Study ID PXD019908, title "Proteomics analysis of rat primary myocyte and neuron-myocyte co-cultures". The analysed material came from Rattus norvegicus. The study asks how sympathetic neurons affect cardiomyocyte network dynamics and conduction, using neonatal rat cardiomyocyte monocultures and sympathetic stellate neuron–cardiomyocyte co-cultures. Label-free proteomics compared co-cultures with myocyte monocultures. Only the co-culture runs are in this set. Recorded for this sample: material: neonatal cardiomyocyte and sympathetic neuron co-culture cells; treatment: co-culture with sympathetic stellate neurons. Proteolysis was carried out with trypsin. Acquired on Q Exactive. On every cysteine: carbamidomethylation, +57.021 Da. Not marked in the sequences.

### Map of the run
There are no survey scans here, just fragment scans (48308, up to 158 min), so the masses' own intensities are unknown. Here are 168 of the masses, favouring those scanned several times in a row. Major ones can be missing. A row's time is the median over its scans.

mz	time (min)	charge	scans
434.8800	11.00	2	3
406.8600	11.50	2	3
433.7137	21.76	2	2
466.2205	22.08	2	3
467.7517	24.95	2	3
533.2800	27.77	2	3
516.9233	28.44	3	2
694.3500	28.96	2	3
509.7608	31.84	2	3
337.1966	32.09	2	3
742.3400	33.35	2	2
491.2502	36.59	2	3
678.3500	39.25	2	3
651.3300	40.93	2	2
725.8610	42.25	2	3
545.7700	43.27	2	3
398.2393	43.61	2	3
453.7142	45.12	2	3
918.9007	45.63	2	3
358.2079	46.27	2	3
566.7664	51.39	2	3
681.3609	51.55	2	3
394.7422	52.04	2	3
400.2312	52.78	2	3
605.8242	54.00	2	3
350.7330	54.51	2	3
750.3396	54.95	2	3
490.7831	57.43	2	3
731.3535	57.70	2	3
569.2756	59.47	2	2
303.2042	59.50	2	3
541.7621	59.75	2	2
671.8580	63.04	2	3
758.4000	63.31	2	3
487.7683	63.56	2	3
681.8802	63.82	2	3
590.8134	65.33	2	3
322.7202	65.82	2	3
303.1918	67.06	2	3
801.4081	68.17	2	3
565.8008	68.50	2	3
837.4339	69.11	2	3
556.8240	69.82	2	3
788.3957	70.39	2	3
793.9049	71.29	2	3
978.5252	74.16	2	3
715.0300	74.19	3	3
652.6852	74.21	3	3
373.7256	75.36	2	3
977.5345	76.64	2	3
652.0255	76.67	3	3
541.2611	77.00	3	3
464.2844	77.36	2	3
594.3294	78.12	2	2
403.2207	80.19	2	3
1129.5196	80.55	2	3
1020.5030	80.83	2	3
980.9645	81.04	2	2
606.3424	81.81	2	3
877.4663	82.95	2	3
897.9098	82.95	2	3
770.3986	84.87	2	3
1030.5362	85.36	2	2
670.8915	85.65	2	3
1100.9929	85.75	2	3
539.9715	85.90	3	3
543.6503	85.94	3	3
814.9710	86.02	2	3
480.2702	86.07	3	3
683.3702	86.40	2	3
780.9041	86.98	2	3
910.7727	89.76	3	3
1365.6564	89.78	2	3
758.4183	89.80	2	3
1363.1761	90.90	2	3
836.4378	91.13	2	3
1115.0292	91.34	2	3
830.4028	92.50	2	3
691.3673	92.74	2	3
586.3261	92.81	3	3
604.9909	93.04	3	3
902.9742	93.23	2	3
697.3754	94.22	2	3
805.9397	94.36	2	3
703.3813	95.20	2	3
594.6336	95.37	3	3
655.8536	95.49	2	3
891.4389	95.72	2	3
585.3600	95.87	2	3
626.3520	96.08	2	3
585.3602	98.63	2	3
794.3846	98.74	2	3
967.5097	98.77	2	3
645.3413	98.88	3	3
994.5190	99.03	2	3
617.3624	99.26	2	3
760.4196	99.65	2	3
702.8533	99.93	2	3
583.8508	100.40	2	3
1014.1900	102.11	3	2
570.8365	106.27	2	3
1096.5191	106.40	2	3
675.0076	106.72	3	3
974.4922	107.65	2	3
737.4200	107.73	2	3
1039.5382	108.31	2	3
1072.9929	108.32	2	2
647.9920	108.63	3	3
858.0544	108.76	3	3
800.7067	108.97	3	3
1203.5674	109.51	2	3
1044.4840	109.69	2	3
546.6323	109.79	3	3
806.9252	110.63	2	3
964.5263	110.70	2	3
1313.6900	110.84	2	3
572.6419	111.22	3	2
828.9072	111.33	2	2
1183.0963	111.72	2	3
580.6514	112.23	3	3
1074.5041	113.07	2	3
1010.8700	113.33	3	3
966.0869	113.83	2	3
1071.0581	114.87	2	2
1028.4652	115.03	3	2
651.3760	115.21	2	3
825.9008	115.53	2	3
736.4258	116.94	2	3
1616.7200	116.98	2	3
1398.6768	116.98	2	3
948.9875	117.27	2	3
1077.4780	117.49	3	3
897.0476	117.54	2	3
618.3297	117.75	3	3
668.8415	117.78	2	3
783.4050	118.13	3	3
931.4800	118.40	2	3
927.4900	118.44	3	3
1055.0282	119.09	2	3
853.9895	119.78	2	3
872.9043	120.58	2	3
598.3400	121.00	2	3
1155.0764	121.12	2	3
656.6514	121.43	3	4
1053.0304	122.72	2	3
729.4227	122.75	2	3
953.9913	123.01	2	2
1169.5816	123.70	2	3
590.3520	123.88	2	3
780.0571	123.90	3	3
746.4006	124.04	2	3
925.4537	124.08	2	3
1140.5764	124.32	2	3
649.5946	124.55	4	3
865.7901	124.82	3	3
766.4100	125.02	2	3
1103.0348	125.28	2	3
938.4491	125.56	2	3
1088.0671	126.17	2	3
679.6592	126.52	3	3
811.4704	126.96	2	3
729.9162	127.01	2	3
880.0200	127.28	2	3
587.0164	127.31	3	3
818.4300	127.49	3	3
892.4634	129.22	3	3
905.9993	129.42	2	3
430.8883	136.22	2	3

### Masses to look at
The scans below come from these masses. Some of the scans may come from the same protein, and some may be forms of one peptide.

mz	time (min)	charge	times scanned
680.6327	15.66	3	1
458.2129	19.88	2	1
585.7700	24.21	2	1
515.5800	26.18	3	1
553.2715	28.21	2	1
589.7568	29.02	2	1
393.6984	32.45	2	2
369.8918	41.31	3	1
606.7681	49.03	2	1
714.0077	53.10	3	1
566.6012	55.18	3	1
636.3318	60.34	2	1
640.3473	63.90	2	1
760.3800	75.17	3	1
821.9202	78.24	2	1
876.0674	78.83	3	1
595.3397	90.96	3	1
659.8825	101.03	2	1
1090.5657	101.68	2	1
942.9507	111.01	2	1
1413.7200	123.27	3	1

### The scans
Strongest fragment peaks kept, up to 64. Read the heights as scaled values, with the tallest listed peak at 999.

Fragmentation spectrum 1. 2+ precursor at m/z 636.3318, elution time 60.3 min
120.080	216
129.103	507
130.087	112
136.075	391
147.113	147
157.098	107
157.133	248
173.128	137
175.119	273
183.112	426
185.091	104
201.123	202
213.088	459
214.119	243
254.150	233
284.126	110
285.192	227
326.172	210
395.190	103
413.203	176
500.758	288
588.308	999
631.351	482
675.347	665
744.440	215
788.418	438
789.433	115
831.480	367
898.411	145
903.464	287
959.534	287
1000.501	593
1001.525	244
Candidates:
1) LSAPDLSPTGTGR: 99%
Protein: Sorbin and SH3 domain containing 2 (Sorbs2, A0A8I6AA99)
Assignments: internal-SP-CO at 157.098, a2+ at 173.128, y1+ at 175.119, b2-H2O+ at 183.112, internal-SP at 185.091, b2+ at 201.123, internal-PD at 213.088, b3-H2O+ at 254.150, internal-PDL at 326.172, internal-PDLS at 413.203, y10++ at 500.758, y6+ at 588.308, y7+ at 675.347, y8+ at 788.418, y9+ at 903.464, y10+ at 1000.501

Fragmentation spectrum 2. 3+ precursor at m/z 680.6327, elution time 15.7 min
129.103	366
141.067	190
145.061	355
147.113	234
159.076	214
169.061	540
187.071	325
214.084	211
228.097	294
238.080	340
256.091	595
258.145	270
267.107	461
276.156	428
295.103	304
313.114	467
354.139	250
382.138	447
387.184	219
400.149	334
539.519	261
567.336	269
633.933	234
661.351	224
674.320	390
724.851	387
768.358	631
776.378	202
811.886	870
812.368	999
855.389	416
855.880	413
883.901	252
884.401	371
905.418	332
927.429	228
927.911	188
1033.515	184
Candidates:
1) EGSGSSSTGEQKEDQKEEK: 90%
Protein: Stress-70 protein, mitochondrial (Hspa9, P48721)
Assignments: y1-H2O+ at 129.103, internal-GS at 145.061, y1+ at 147.113, a2+ at 159.076, b2-H2O+ at 169.061, b2+ at 187.071, b3-H2O+ at 256.091, y2-H2O+ at 258.145, y2+ at 276.156, b4-H2O+ at 313.114, y3-H2O+ at 387.184, b5-H2O+ at 400.149, y5+ at 661.351, y11++ at 674.320, y12++ at 724.851, y13++ at 768.358, y6+ at 776.378, y14++ at 811.886, y15++ at 855.389, y16++ at 883.901, y16++ iso1 at 884.401, y7+ at 905.418, y17++ at 927.429, y8+ at 1033.515

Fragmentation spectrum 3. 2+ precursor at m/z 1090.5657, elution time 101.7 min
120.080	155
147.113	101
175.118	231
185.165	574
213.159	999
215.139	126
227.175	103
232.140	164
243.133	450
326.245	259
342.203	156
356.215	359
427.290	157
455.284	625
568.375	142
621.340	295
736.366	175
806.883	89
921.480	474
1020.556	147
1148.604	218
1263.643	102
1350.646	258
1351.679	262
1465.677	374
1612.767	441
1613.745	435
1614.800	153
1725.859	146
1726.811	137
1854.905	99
Candidates:
1) VIIELFDSDQVGKDEFLGR: 99%
Protein: Myoferlin (Myof, A0ABK0LPZ8)
Assignments: imm. F at 120.080, y1+ at 175.118, a2+ at 185.165, b2+ at 213.159, internal-IE-CO at 215.139, internal-II at 227.175, y2+ at 232.140, internal-IE at 243.133, b3+ at 326.245, a4+ at 427.290, b4+ at 455.284, b5+ at 568.375, y5+ at 621.340, y6+ at 736.366, y14++ at 806.883, y8+ at 921.480, y9+ at 1020.556, y10+ at 1148.604, y11+ at 1263.643, y12+ at 1350.646, y13+ at 1465.677, y14+ at 1612.767, y15+ at 1725.859, y16+ at 1854.905

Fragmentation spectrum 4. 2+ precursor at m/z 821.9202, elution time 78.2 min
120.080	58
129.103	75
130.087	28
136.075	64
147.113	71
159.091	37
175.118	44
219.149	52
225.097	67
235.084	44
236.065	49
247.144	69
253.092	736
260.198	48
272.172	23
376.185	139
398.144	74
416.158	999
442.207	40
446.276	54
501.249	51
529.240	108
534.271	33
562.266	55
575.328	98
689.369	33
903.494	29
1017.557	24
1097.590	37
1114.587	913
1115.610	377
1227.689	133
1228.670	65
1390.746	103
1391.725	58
Candidates:
1) DHYIPNTINPVFGR: 99%
Protein: Myoferlin (Myof, A0ABK0LPZ8)
Assignments: imm. F at 120.080, imm. Y at 136.075, y1+ at 175.118, internal-VF-CO at 219.149, a2+ at 225.097, b2-H2O+ at 235.084, internal-VF at 247.144, b2+ at 253.092, b3-H2O+ at 398.144, b3+ at 416.158, b4+ at 529.240, y5+ at 575.328, y6+ at 689.369, y8+ at 903.494, y9+ at 1017.557, y10-NH3+ at 1097.590, y10+ at 1114.587, y11+ at 1227.689, y12+ at 1390.746

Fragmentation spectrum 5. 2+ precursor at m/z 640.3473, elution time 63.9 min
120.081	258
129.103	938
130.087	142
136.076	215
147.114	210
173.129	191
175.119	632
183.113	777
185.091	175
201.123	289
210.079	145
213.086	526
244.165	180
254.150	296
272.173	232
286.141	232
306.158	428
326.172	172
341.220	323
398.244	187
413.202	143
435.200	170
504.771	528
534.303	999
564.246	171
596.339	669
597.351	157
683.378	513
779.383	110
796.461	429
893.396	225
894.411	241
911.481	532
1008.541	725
Candidates:
1) LSAPDLSPTGPPK: 99%
Protein: a variant or close relative of Sorbin and SH3 domain containing 2 (Sorbs2, A0A8I6AA99)
Assignments: y1-H2O+ at 129.103, y1-NH3+ at 130.087, y1+ at 147.114, a2+ at 173.129, b2-H2O+ at 183.113, internal-SP at 185.091, b2+ at 201.123, internal-PD at 213.086, y2+ at 244.165, b3-H2O+ at 254.150, internal-SPT at 286.141, internal-PDL at 326.172, y3+ at 341.220, y4+ at 398.244, internal-PDLS at 413.202, y10++ at 504.771, y6+ at 596.339, y7+ at 683.378, y8+ at 796.461, y9+ at 911.481, y10+ at 1008.541

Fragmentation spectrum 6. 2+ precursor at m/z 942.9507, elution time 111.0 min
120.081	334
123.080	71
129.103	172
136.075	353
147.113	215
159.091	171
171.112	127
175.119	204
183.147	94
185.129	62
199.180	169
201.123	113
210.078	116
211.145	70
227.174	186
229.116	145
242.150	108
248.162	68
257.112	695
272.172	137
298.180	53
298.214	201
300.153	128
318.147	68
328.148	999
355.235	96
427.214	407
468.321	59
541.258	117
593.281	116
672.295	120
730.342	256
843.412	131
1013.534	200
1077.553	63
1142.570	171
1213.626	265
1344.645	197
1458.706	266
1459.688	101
Candidates:
1) [Formyl]-VEAVNMAEGIIHDTETK: 90%
Protein: Stress-70 protein, mitochondrial (Hspa9, P48721)
Assignments: y1-H2O+ at 129.103, y1+ at 147.113, internal-AV at 171.112, internal-II-CO at 199.180, internal-II at 227.174, a2+ at 229.116, y2+ at 248.162, b2+ at 257.112, a3+ at 300.153, b3+ at 328.148, b4+ at 427.214, b5+ at 541.258, y5+ at 593.281, b6+ at 672.295, y6+ at 730.342, y7+ at 843.412, y9+ at 1013.534, y10+ at 1142.570, y11+ at 1213.626, y12+ at 1344.645, y13+ at 1458.706

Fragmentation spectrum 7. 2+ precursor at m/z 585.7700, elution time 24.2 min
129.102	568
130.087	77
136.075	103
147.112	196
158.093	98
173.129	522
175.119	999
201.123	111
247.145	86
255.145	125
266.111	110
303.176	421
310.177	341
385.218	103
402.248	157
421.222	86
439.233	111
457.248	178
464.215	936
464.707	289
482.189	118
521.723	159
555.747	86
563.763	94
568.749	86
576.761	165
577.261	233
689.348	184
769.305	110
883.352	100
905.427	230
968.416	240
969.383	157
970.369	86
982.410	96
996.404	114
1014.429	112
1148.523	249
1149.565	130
Candidates:
1) KDSETGENIR + a sodium ion in place of a proton (+21.982 Da) (site open): 90%
Protein: Stress-70 protein, mitochondrial (Hspa9, P48721)
Assignments: y1-NH3+ at 158.093, y1+ at 175.119, b2+ at 266.111, y3-NH3+ at 385.218, y3+ at 402.248, b4+ at 482.189, y9++ at 521.723, precursor-H2O++ at 576.761, precursor-NH3++ at 577.261, y6+ at 689.348, b7+ at 769.305, b8+ at 883.352, y8+ at 905.427

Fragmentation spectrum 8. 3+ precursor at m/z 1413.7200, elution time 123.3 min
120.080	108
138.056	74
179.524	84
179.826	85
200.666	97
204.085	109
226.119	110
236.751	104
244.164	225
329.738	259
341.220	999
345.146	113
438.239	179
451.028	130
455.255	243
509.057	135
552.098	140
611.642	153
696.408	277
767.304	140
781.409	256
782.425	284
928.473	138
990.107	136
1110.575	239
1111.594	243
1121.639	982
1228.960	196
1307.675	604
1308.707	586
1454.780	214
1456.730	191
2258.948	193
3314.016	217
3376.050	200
Candidates:
1) TTEIIHSTLNPTWDQTIIFDDVEIFGEPQTVLQNPPK with an M+2 precursor: 60%
Protein: Myoferlin (Myof, A0ABK0LPZ8), if the peptide is right
Assignments: imm. F at 120.080, internal-PQ at 226.119, y2+ at 244.164, y3+ at 341.220, y4-NH3+ at 438.239, y4+ at 455.255, y6+ at 696.408, b10+ at 1110.575, y10+ at 1121.639, y12+ at 1307.675, y13+ at 1454.780, b25-H2O++ at 1456.730

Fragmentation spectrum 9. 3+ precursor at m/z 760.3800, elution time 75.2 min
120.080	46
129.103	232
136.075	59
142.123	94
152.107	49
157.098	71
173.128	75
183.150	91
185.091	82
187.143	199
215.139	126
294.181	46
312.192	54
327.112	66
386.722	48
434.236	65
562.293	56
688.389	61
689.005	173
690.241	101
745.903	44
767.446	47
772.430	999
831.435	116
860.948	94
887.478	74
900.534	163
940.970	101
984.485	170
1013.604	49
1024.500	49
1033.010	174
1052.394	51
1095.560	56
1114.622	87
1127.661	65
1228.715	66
Candidates:
1) LTPSCTEDFTNLKPLQGTTR: 99%
Protein: Sorbin and SH3 domain containing 2 (Sorbs2, A0A8I6AA99)
Assignments: imm. F at 120.080, internal-PS-CO at 157.098, internal-PS at 185.091, a2+ at 187.143, b2+ at 215.139, b3-H2O+ at 294.181, b3+ at 312.192, y7++ at 386.722, y4+ at 434.236, y5+ at 562.293, y12++ at 688.389, y18+++ at 689.005, internal-PSCTED at 690.241, y13++ at 745.903, y7+ at 772.430, y15++ at 860.948, y8+ at 900.534, y16++ at 940.970, y17++ at 984.485, y9+ at 1013.604, y18-NH3++ at 1024.500, y18++ at 1033.010, y10+ at 1127.661, y11+ at 1228.715

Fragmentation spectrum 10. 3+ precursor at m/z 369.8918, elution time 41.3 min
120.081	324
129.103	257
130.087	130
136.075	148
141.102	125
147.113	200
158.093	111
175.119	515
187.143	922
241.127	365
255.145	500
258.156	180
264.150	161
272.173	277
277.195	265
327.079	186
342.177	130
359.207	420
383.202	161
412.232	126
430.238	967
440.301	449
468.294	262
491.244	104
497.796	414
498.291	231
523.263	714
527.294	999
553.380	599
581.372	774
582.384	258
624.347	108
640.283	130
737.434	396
Candidates:
1) ITRPLPASPR: 99%
Protein: Sorbin and SH3 domain containing 2 (Sorbs2, A0A8I6AA99)
Assignments: y1-NH3+ at 158.093, y1+ at 175.119, a2+ at 187.143, y2-NH3+ at 255.145, internal-TR at 258.156, y5++ at 264.150, y2+ at 272.173, y3-NH3+ at 342.177, y3+ at 359.207, y4-H2O+ at 412.232, y4+ at 430.238, a4+ at 440.301, b4+ at 468.294, y9++ at 497.796, y5+ at 527.294, a5+ at 553.380, b5+ at 581.372, y7+ at 737.434

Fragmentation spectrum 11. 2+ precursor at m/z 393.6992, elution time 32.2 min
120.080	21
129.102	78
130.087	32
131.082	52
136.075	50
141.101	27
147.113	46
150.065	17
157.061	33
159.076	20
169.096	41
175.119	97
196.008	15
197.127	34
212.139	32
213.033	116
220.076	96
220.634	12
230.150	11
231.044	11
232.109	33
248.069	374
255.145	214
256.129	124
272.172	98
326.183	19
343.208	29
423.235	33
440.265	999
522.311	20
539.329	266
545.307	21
Candidates:
1) SCVPAPR: 99%
Protein: Sorbin and SH3 domain containing 2 (Sorbs2, A0A8I6AA99)
Assignments: internal-PA-CO at 141.101, internal-PA at 169.096, y1+ at 175.119, internal-VP at 197.127, a2+ at 220.076, y4++ at 220.634, b2+ at 248.069, y2-NH3+ at 255.145, y2+ at 272.172, y3-NH3+ at 326.183, y3+ at 343.208, y4-NH3+ at 423.235, y4+ at 440.265, y5+ at 539.329

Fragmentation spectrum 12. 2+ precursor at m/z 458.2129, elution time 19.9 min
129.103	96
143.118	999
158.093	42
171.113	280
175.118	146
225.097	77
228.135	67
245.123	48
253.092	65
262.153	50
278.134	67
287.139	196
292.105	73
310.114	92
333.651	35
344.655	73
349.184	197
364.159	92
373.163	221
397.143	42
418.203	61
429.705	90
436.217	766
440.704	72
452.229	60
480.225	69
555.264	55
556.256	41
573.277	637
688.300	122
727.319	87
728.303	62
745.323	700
Candidates:
1) GLGDHSSSR: 90%
Protein: Sorbin and SH3 domain containing 2 (Sorbs2, A0A8I6AA99)
Assignments: a2+ at 143.118, y1-NH3+ at 158.093, b2+ at 171.113, y1+ at 175.118, internal-HS at 225.097, b3+ at 228.135, y2-NH3+ at 245.123, internal-DH at 253.092, y2+ at 262.153, y5-H2O++ at 278.134, y5++ at 287.139, internal-GDH at 310.114, y6++ at 344.655, y3+ at 349.184, y7-H2O++ at 364.159, y7++ at 373.163, y4-H2O+ at 418.203, y8++ at 429.705, y4+ at 436.217, a5+ at 452.229, b5+ at 480.225, y5-H2O+ at 555.264, y5-NH3+ at 556.256, y5+ at 573.277, y6+ at 688.300, y7-H2O+ at 727.319, y7-NH3+ at 728.303, y7+ at 745.323

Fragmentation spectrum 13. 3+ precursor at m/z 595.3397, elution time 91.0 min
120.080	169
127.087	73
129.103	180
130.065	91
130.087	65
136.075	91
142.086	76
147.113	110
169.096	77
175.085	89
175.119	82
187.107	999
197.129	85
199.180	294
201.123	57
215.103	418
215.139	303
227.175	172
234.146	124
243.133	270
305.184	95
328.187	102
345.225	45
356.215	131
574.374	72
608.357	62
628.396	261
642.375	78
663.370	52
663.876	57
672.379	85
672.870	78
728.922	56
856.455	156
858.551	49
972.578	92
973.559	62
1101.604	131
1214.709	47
Candidates:
1) DVIIEIEDTKPLLASK: 99%
Protein: Myoferlin (Myof, A0ABK0LPZ8)
Assignments: y1-H2O+ at 129.103, y1-NH3+ at 130.087, y1+ at 147.113, a2+ at 187.107, internal-II-CO at 199.180, y4-NH3++ at 201.123, b2+ at 215.103, internal-II at 227.175, y2+ at 234.146, y3+ at 305.184, b3+ at 328.187, y6+ at 628.396, y12-H2O++ at 663.370, y12-H2O++ iso1 at 663.876, y12++ at 672.379, y13++ at 728.922, y9+ at 972.578, y11+ at 1214.709

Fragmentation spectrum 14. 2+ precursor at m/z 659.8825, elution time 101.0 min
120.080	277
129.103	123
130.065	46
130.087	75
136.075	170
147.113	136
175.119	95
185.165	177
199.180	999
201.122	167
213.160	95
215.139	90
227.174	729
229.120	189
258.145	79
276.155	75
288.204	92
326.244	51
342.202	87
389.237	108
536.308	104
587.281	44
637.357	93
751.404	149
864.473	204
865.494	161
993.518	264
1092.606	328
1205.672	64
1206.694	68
Candidates:
1) ILVELNTFLEK: 99%
Protein: Myoferlin (Myof, A0ABK0LPZ8)
Assignments: imm. F at 120.080, y1-H2O+ at 129.103, y1-NH3+ at 130.087, y1+ at 147.113, internal-LV-CO at 185.165, a2+ at 199.180, internal-VE-CO at 201.122, internal-LV at 213.160, b2+ at 227.174, internal-VE at 229.120, y2-H2O+ at 258.145, y2+ at 276.155, b3+ at 326.244, internal-LVE at 342.202, y3+ at 389.237, y4+ at 536.308, y5+ at 637.357, y6+ at 751.404, y7+ at 864.473, y8+ at 993.518, y9+ at 1092.606, y10+ at 1205.672

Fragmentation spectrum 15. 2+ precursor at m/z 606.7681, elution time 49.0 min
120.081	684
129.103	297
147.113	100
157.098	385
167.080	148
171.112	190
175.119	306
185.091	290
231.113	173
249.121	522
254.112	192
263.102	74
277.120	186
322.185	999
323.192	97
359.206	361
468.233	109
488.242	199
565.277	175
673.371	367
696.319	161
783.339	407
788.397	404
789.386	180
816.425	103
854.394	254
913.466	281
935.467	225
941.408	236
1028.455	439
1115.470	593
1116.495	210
Candidates:
1) PSSSASMAGDFR: 99%
Protein: Sorbin and SH3 domain containing 2 (Sorbs2, A0A8I6AA99)
Assignments: imm. F at 120.081, a2+ at 157.098, b2-H2O+ at 167.080, y1+ at 175.119, b2+ at 185.091, b3-H2O+ at 254.112, internal-DF at 263.102, y2+ at 322.185, y5+ at 565.277, y6+ at 696.319, y7+ at 783.339, y8+ at 854.394, y9+ at 941.408, y10+ at 1028.455, y11+ at 1115.470

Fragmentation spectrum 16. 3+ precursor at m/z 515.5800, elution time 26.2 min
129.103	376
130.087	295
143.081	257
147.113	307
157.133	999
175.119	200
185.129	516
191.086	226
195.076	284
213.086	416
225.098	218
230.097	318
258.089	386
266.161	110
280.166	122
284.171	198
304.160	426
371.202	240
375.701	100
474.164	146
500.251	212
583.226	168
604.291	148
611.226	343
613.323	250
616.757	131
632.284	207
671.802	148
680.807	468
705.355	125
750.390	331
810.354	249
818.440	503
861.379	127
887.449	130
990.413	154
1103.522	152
Candidates:
1) IAPCSEHHLESHK: 99%
Protein: Sorbin and SH3 domain containing 2 (Sorbs2, A0A8I6AA99)
Assignments: y1-H2O+ at 129.103, y1-NH3+ at 130.087, y1+ at 147.113, a2+ at 157.133, b2+ at 185.129, internal-SH at 225.098, internal-PC-CO at 230.097, internal-PC at 258.089, y2-H2O+ at 266.161, y2+ at 284.171, y3+ at 371.202, y6++ at 375.701, internal-PCSE at 474.164, y4+ at 500.251, internal-PCSEH at 611.226, y5+ at 613.323, y10++ at 632.284, y11-H2O++ at 671.802, y11++ at 680.807, y6+ at 750.390, y7+ at 887.449, y9+ at 1103.522

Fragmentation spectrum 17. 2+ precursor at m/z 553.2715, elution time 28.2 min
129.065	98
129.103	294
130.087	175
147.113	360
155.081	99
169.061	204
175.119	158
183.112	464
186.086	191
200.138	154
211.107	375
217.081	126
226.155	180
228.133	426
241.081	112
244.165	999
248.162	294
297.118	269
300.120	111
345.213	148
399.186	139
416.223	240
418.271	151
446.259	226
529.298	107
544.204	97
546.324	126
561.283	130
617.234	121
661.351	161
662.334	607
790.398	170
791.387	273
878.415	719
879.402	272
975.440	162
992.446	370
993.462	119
Candidates:
1) LNSETDTTPK: 99%
Protein: Myoferlin (Myof, A0ABK0LPZ8)
Assignments: y1-H2O+ at 129.103, y1-NH3+ at 130.087, y1+ at 147.113, a2+ at 200.138, b2-NH3+ at 211.107, internal-SE at 217.081, y2-H2O+ at 226.155, b2+ at 228.133, y2+ at 244.165, y3+ at 345.213, y4+ at 446.259, y5+ at 561.283, y6+ at 662.334, y7+ at 791.387, y8+ at 878.415, y9-NH3+ at 975.440, y9+ at 992.446

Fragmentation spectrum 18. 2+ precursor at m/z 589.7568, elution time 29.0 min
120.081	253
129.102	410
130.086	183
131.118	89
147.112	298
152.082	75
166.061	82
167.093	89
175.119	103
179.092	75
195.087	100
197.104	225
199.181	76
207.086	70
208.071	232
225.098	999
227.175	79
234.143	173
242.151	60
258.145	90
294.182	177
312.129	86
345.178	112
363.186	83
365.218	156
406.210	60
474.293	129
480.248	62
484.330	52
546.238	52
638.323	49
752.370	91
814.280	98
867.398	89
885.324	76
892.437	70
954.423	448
Candidates:
1) SHSDNGTDAFK: 99%
Protein: Sorbin and SH3 domain containing 2 (Sorbs2, A0A8I6AA99)
Assignments: imm. F at 120.081, y1-H2O+ at 129.102, y1-NH3+ at 130.086, y1+ at 147.112, a2+ at 197.104, b2-H2O+ at 207.086, b2+ at 225.098, y2+ at 294.182, b3+ at 312.129, y3+ at 365.218, y4+ at 480.248, y10++ at 546.238, y6+ at 638.323, y7+ at 752.370, y8+ at 867.398, b9+ at 885.324, y9+ at 954.423

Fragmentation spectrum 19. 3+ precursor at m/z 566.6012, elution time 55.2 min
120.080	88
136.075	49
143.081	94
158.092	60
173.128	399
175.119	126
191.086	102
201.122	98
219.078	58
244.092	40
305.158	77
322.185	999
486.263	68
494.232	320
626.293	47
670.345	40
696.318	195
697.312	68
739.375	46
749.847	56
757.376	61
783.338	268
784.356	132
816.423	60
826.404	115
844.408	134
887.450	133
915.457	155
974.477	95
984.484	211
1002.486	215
Relative to scan 15, the neutral mass is about 485.26 Da heavier. The peaks in common include that scan's y1+, y2+, y6+ and y7+. Moved by the same mass: scan 15's b2+ to 670.345 (b6+ here).
Candidates:
1) SLERPSSSASMAGDFR: 99%
Protein: Sorbin and SH3 domain containing 2 (Sorbs2, A0A8I6AA99)
Assignments: imm. F at 120.080, y1-NH3+ at 158.092, a2+ at 173.128, y1+ at 175.119, internal-SM-CO at 191.086, b2+ at 201.122, internal-SM at 219.078, internal-AGD at 244.092, y2-NH3+ at 305.158, y2+ at 322.185, b4+ at 486.263, y4+ at 494.232, b6+ at 670.345, y6+ at 696.318, b7-H2O+ at 739.375, b7+ at 757.376, y7+ at 783.338, b8-H2O+ at 826.404, b8+ at 844.408, a9+ at 887.450, b9+ at 915.457, a10+ at 974.477, b10-H2O+ at 984.484, b10+ at 1002.486

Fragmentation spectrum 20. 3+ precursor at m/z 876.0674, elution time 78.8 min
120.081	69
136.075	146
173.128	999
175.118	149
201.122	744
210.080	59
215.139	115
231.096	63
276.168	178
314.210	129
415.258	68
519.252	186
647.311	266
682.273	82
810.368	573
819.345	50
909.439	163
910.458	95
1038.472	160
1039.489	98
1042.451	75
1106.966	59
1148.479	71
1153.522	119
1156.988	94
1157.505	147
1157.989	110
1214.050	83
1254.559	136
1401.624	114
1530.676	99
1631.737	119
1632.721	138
Candidates:
1) SLLTEADAGHTEFTDEVYQNETR: 99%
Protein: Myoferlin (Myof, A0ABK0LPZ8)
Assignments: imm. F at 120.081, imm. Y at 136.075, a2+ at 173.128, y1+ at 175.118, b2+ at 201.122, internal-LT at 215.139, internal-TE at 231.096, y2+ at 276.168, b3+ at 314.210, b4+ at 415.258, y4+ at 519.252, y5+ at 647.311, y6+ at 810.368, y7+ at 909.439, y8+ at 1038.472, y20-NH3++ at 1148.479, y9+ at 1153.522, y20++ at 1156.988, y10+ at 1254.559, y11+ at 1401.624, y12+ at 1530.676, y13+ at 1631.737

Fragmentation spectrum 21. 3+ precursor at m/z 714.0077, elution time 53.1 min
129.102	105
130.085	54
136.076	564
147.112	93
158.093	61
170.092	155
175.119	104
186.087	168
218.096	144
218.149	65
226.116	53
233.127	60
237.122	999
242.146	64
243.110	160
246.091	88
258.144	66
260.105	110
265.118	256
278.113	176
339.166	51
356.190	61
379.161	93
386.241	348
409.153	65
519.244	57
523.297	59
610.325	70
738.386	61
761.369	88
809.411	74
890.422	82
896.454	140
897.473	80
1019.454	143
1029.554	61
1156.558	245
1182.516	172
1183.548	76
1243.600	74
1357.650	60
Candidates:
1) TYNAGLYNSPYSAQSHPAAK: 99%
Protein: Sorbin and SH3 domain containing 2 (Sorbs2, A0A8I6AA99)
Assignments: y1-H2O+ at 129.102, y1-NH3+ at 130.085, imm. Y at 136.076, y1+ at 147.112, internal-NA-CO at 158.093, internal-NA at 186.087, y2+ at 218.149, a2+ at 237.122, internal-AGL at 242.146, internal-NAG at 243.110, b2+ at 265.118, internal-YN at 278.113, internal-NAGL at 356.190, b3+ at 379.161, y4+ at 386.241, y5+ at 523.297, y6+ at 610.325, y7+ at 738.386, y8+ at 809.411, y9+ at 896.454, y11+ at 1156.558, y12+ at 1243.600, y13+ at 1357.650

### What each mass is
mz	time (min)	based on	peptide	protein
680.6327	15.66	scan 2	EGSGSSSTGEQKEDQKEEK	Hspa9
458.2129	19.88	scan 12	GLGDHSSSR	Sorbs2
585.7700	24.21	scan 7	KDSETGENIR, carrying a sodium ion in place of a proton (+21.982 Da) at an undetermined site	Hspa9
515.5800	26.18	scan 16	IAPCSEHHLESHK	Sorbs2
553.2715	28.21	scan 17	LNSETDTTPK	Myof
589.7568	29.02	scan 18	SHSDNGTDAFK	Sorbs2
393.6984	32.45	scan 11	SCVPAPR	Sorbs2
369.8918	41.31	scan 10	ITRPLPASPR	Sorbs2
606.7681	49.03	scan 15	PSSSASMAGDFR	Sorbs2
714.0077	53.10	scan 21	TYNAGLYNSPYSAQSHPAAK	Sorbs2
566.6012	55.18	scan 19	SLERPSSSASMAGDFR	Sorbs2
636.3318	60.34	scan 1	LSAPDLSPTGTGR	Sorbs2
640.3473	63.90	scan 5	LSAPDLSPTGPPK	a variant or close relative of Sorbs2
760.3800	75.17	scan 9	LTPSCTEDFTNLKPLQGTTR	Sorbs2
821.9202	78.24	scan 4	DHYIPNTINPVFGR	Myof
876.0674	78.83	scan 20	SLLTEADAGHTEFTDEVYQNETR	Myof
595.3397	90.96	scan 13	DVIIEIEDTKPLLASK	Myof
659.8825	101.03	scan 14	ILVELNTFLEK	Myof
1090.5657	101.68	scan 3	VIIELFDSDQVGKDEFLGR	Myof
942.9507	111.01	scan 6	[Formyl]-VEAVNMAEGIIHDTETK	Hspa9
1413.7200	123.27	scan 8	TTEIIHSTLNPTWDQTIIFDDVEIFGEPQTVLQNPPK with an M+2 precursor (uncertain)	Myof, if the peptide is right

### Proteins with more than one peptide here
- Scans 1, 5, 9, 10, 11, 12, 15, 16, 18, 19 and 21: 11 peptides of Sorbin and SH3 domain containing 2 (Sorbs2, A0A8I6AA99) or of its close relatives.
- Scans 2, 6 and 7: 3 peptides of Stress-70 protein, mitochondrial (Hspa9, P48721). These scans cover residues 579-595, 625-634 and 660-678 of its 679 residues.
- Scans 3, 4, 13, 14, 17 and 20: 6 peptides of Myoferlin (Myof, A0ABK0LPZ8). These scans cover residues 537-547, 918-940, 1211-1229, 1238-1247, 1427-1442 and 1610-1623 of its 2080 residues. Scan 8 may belong here too.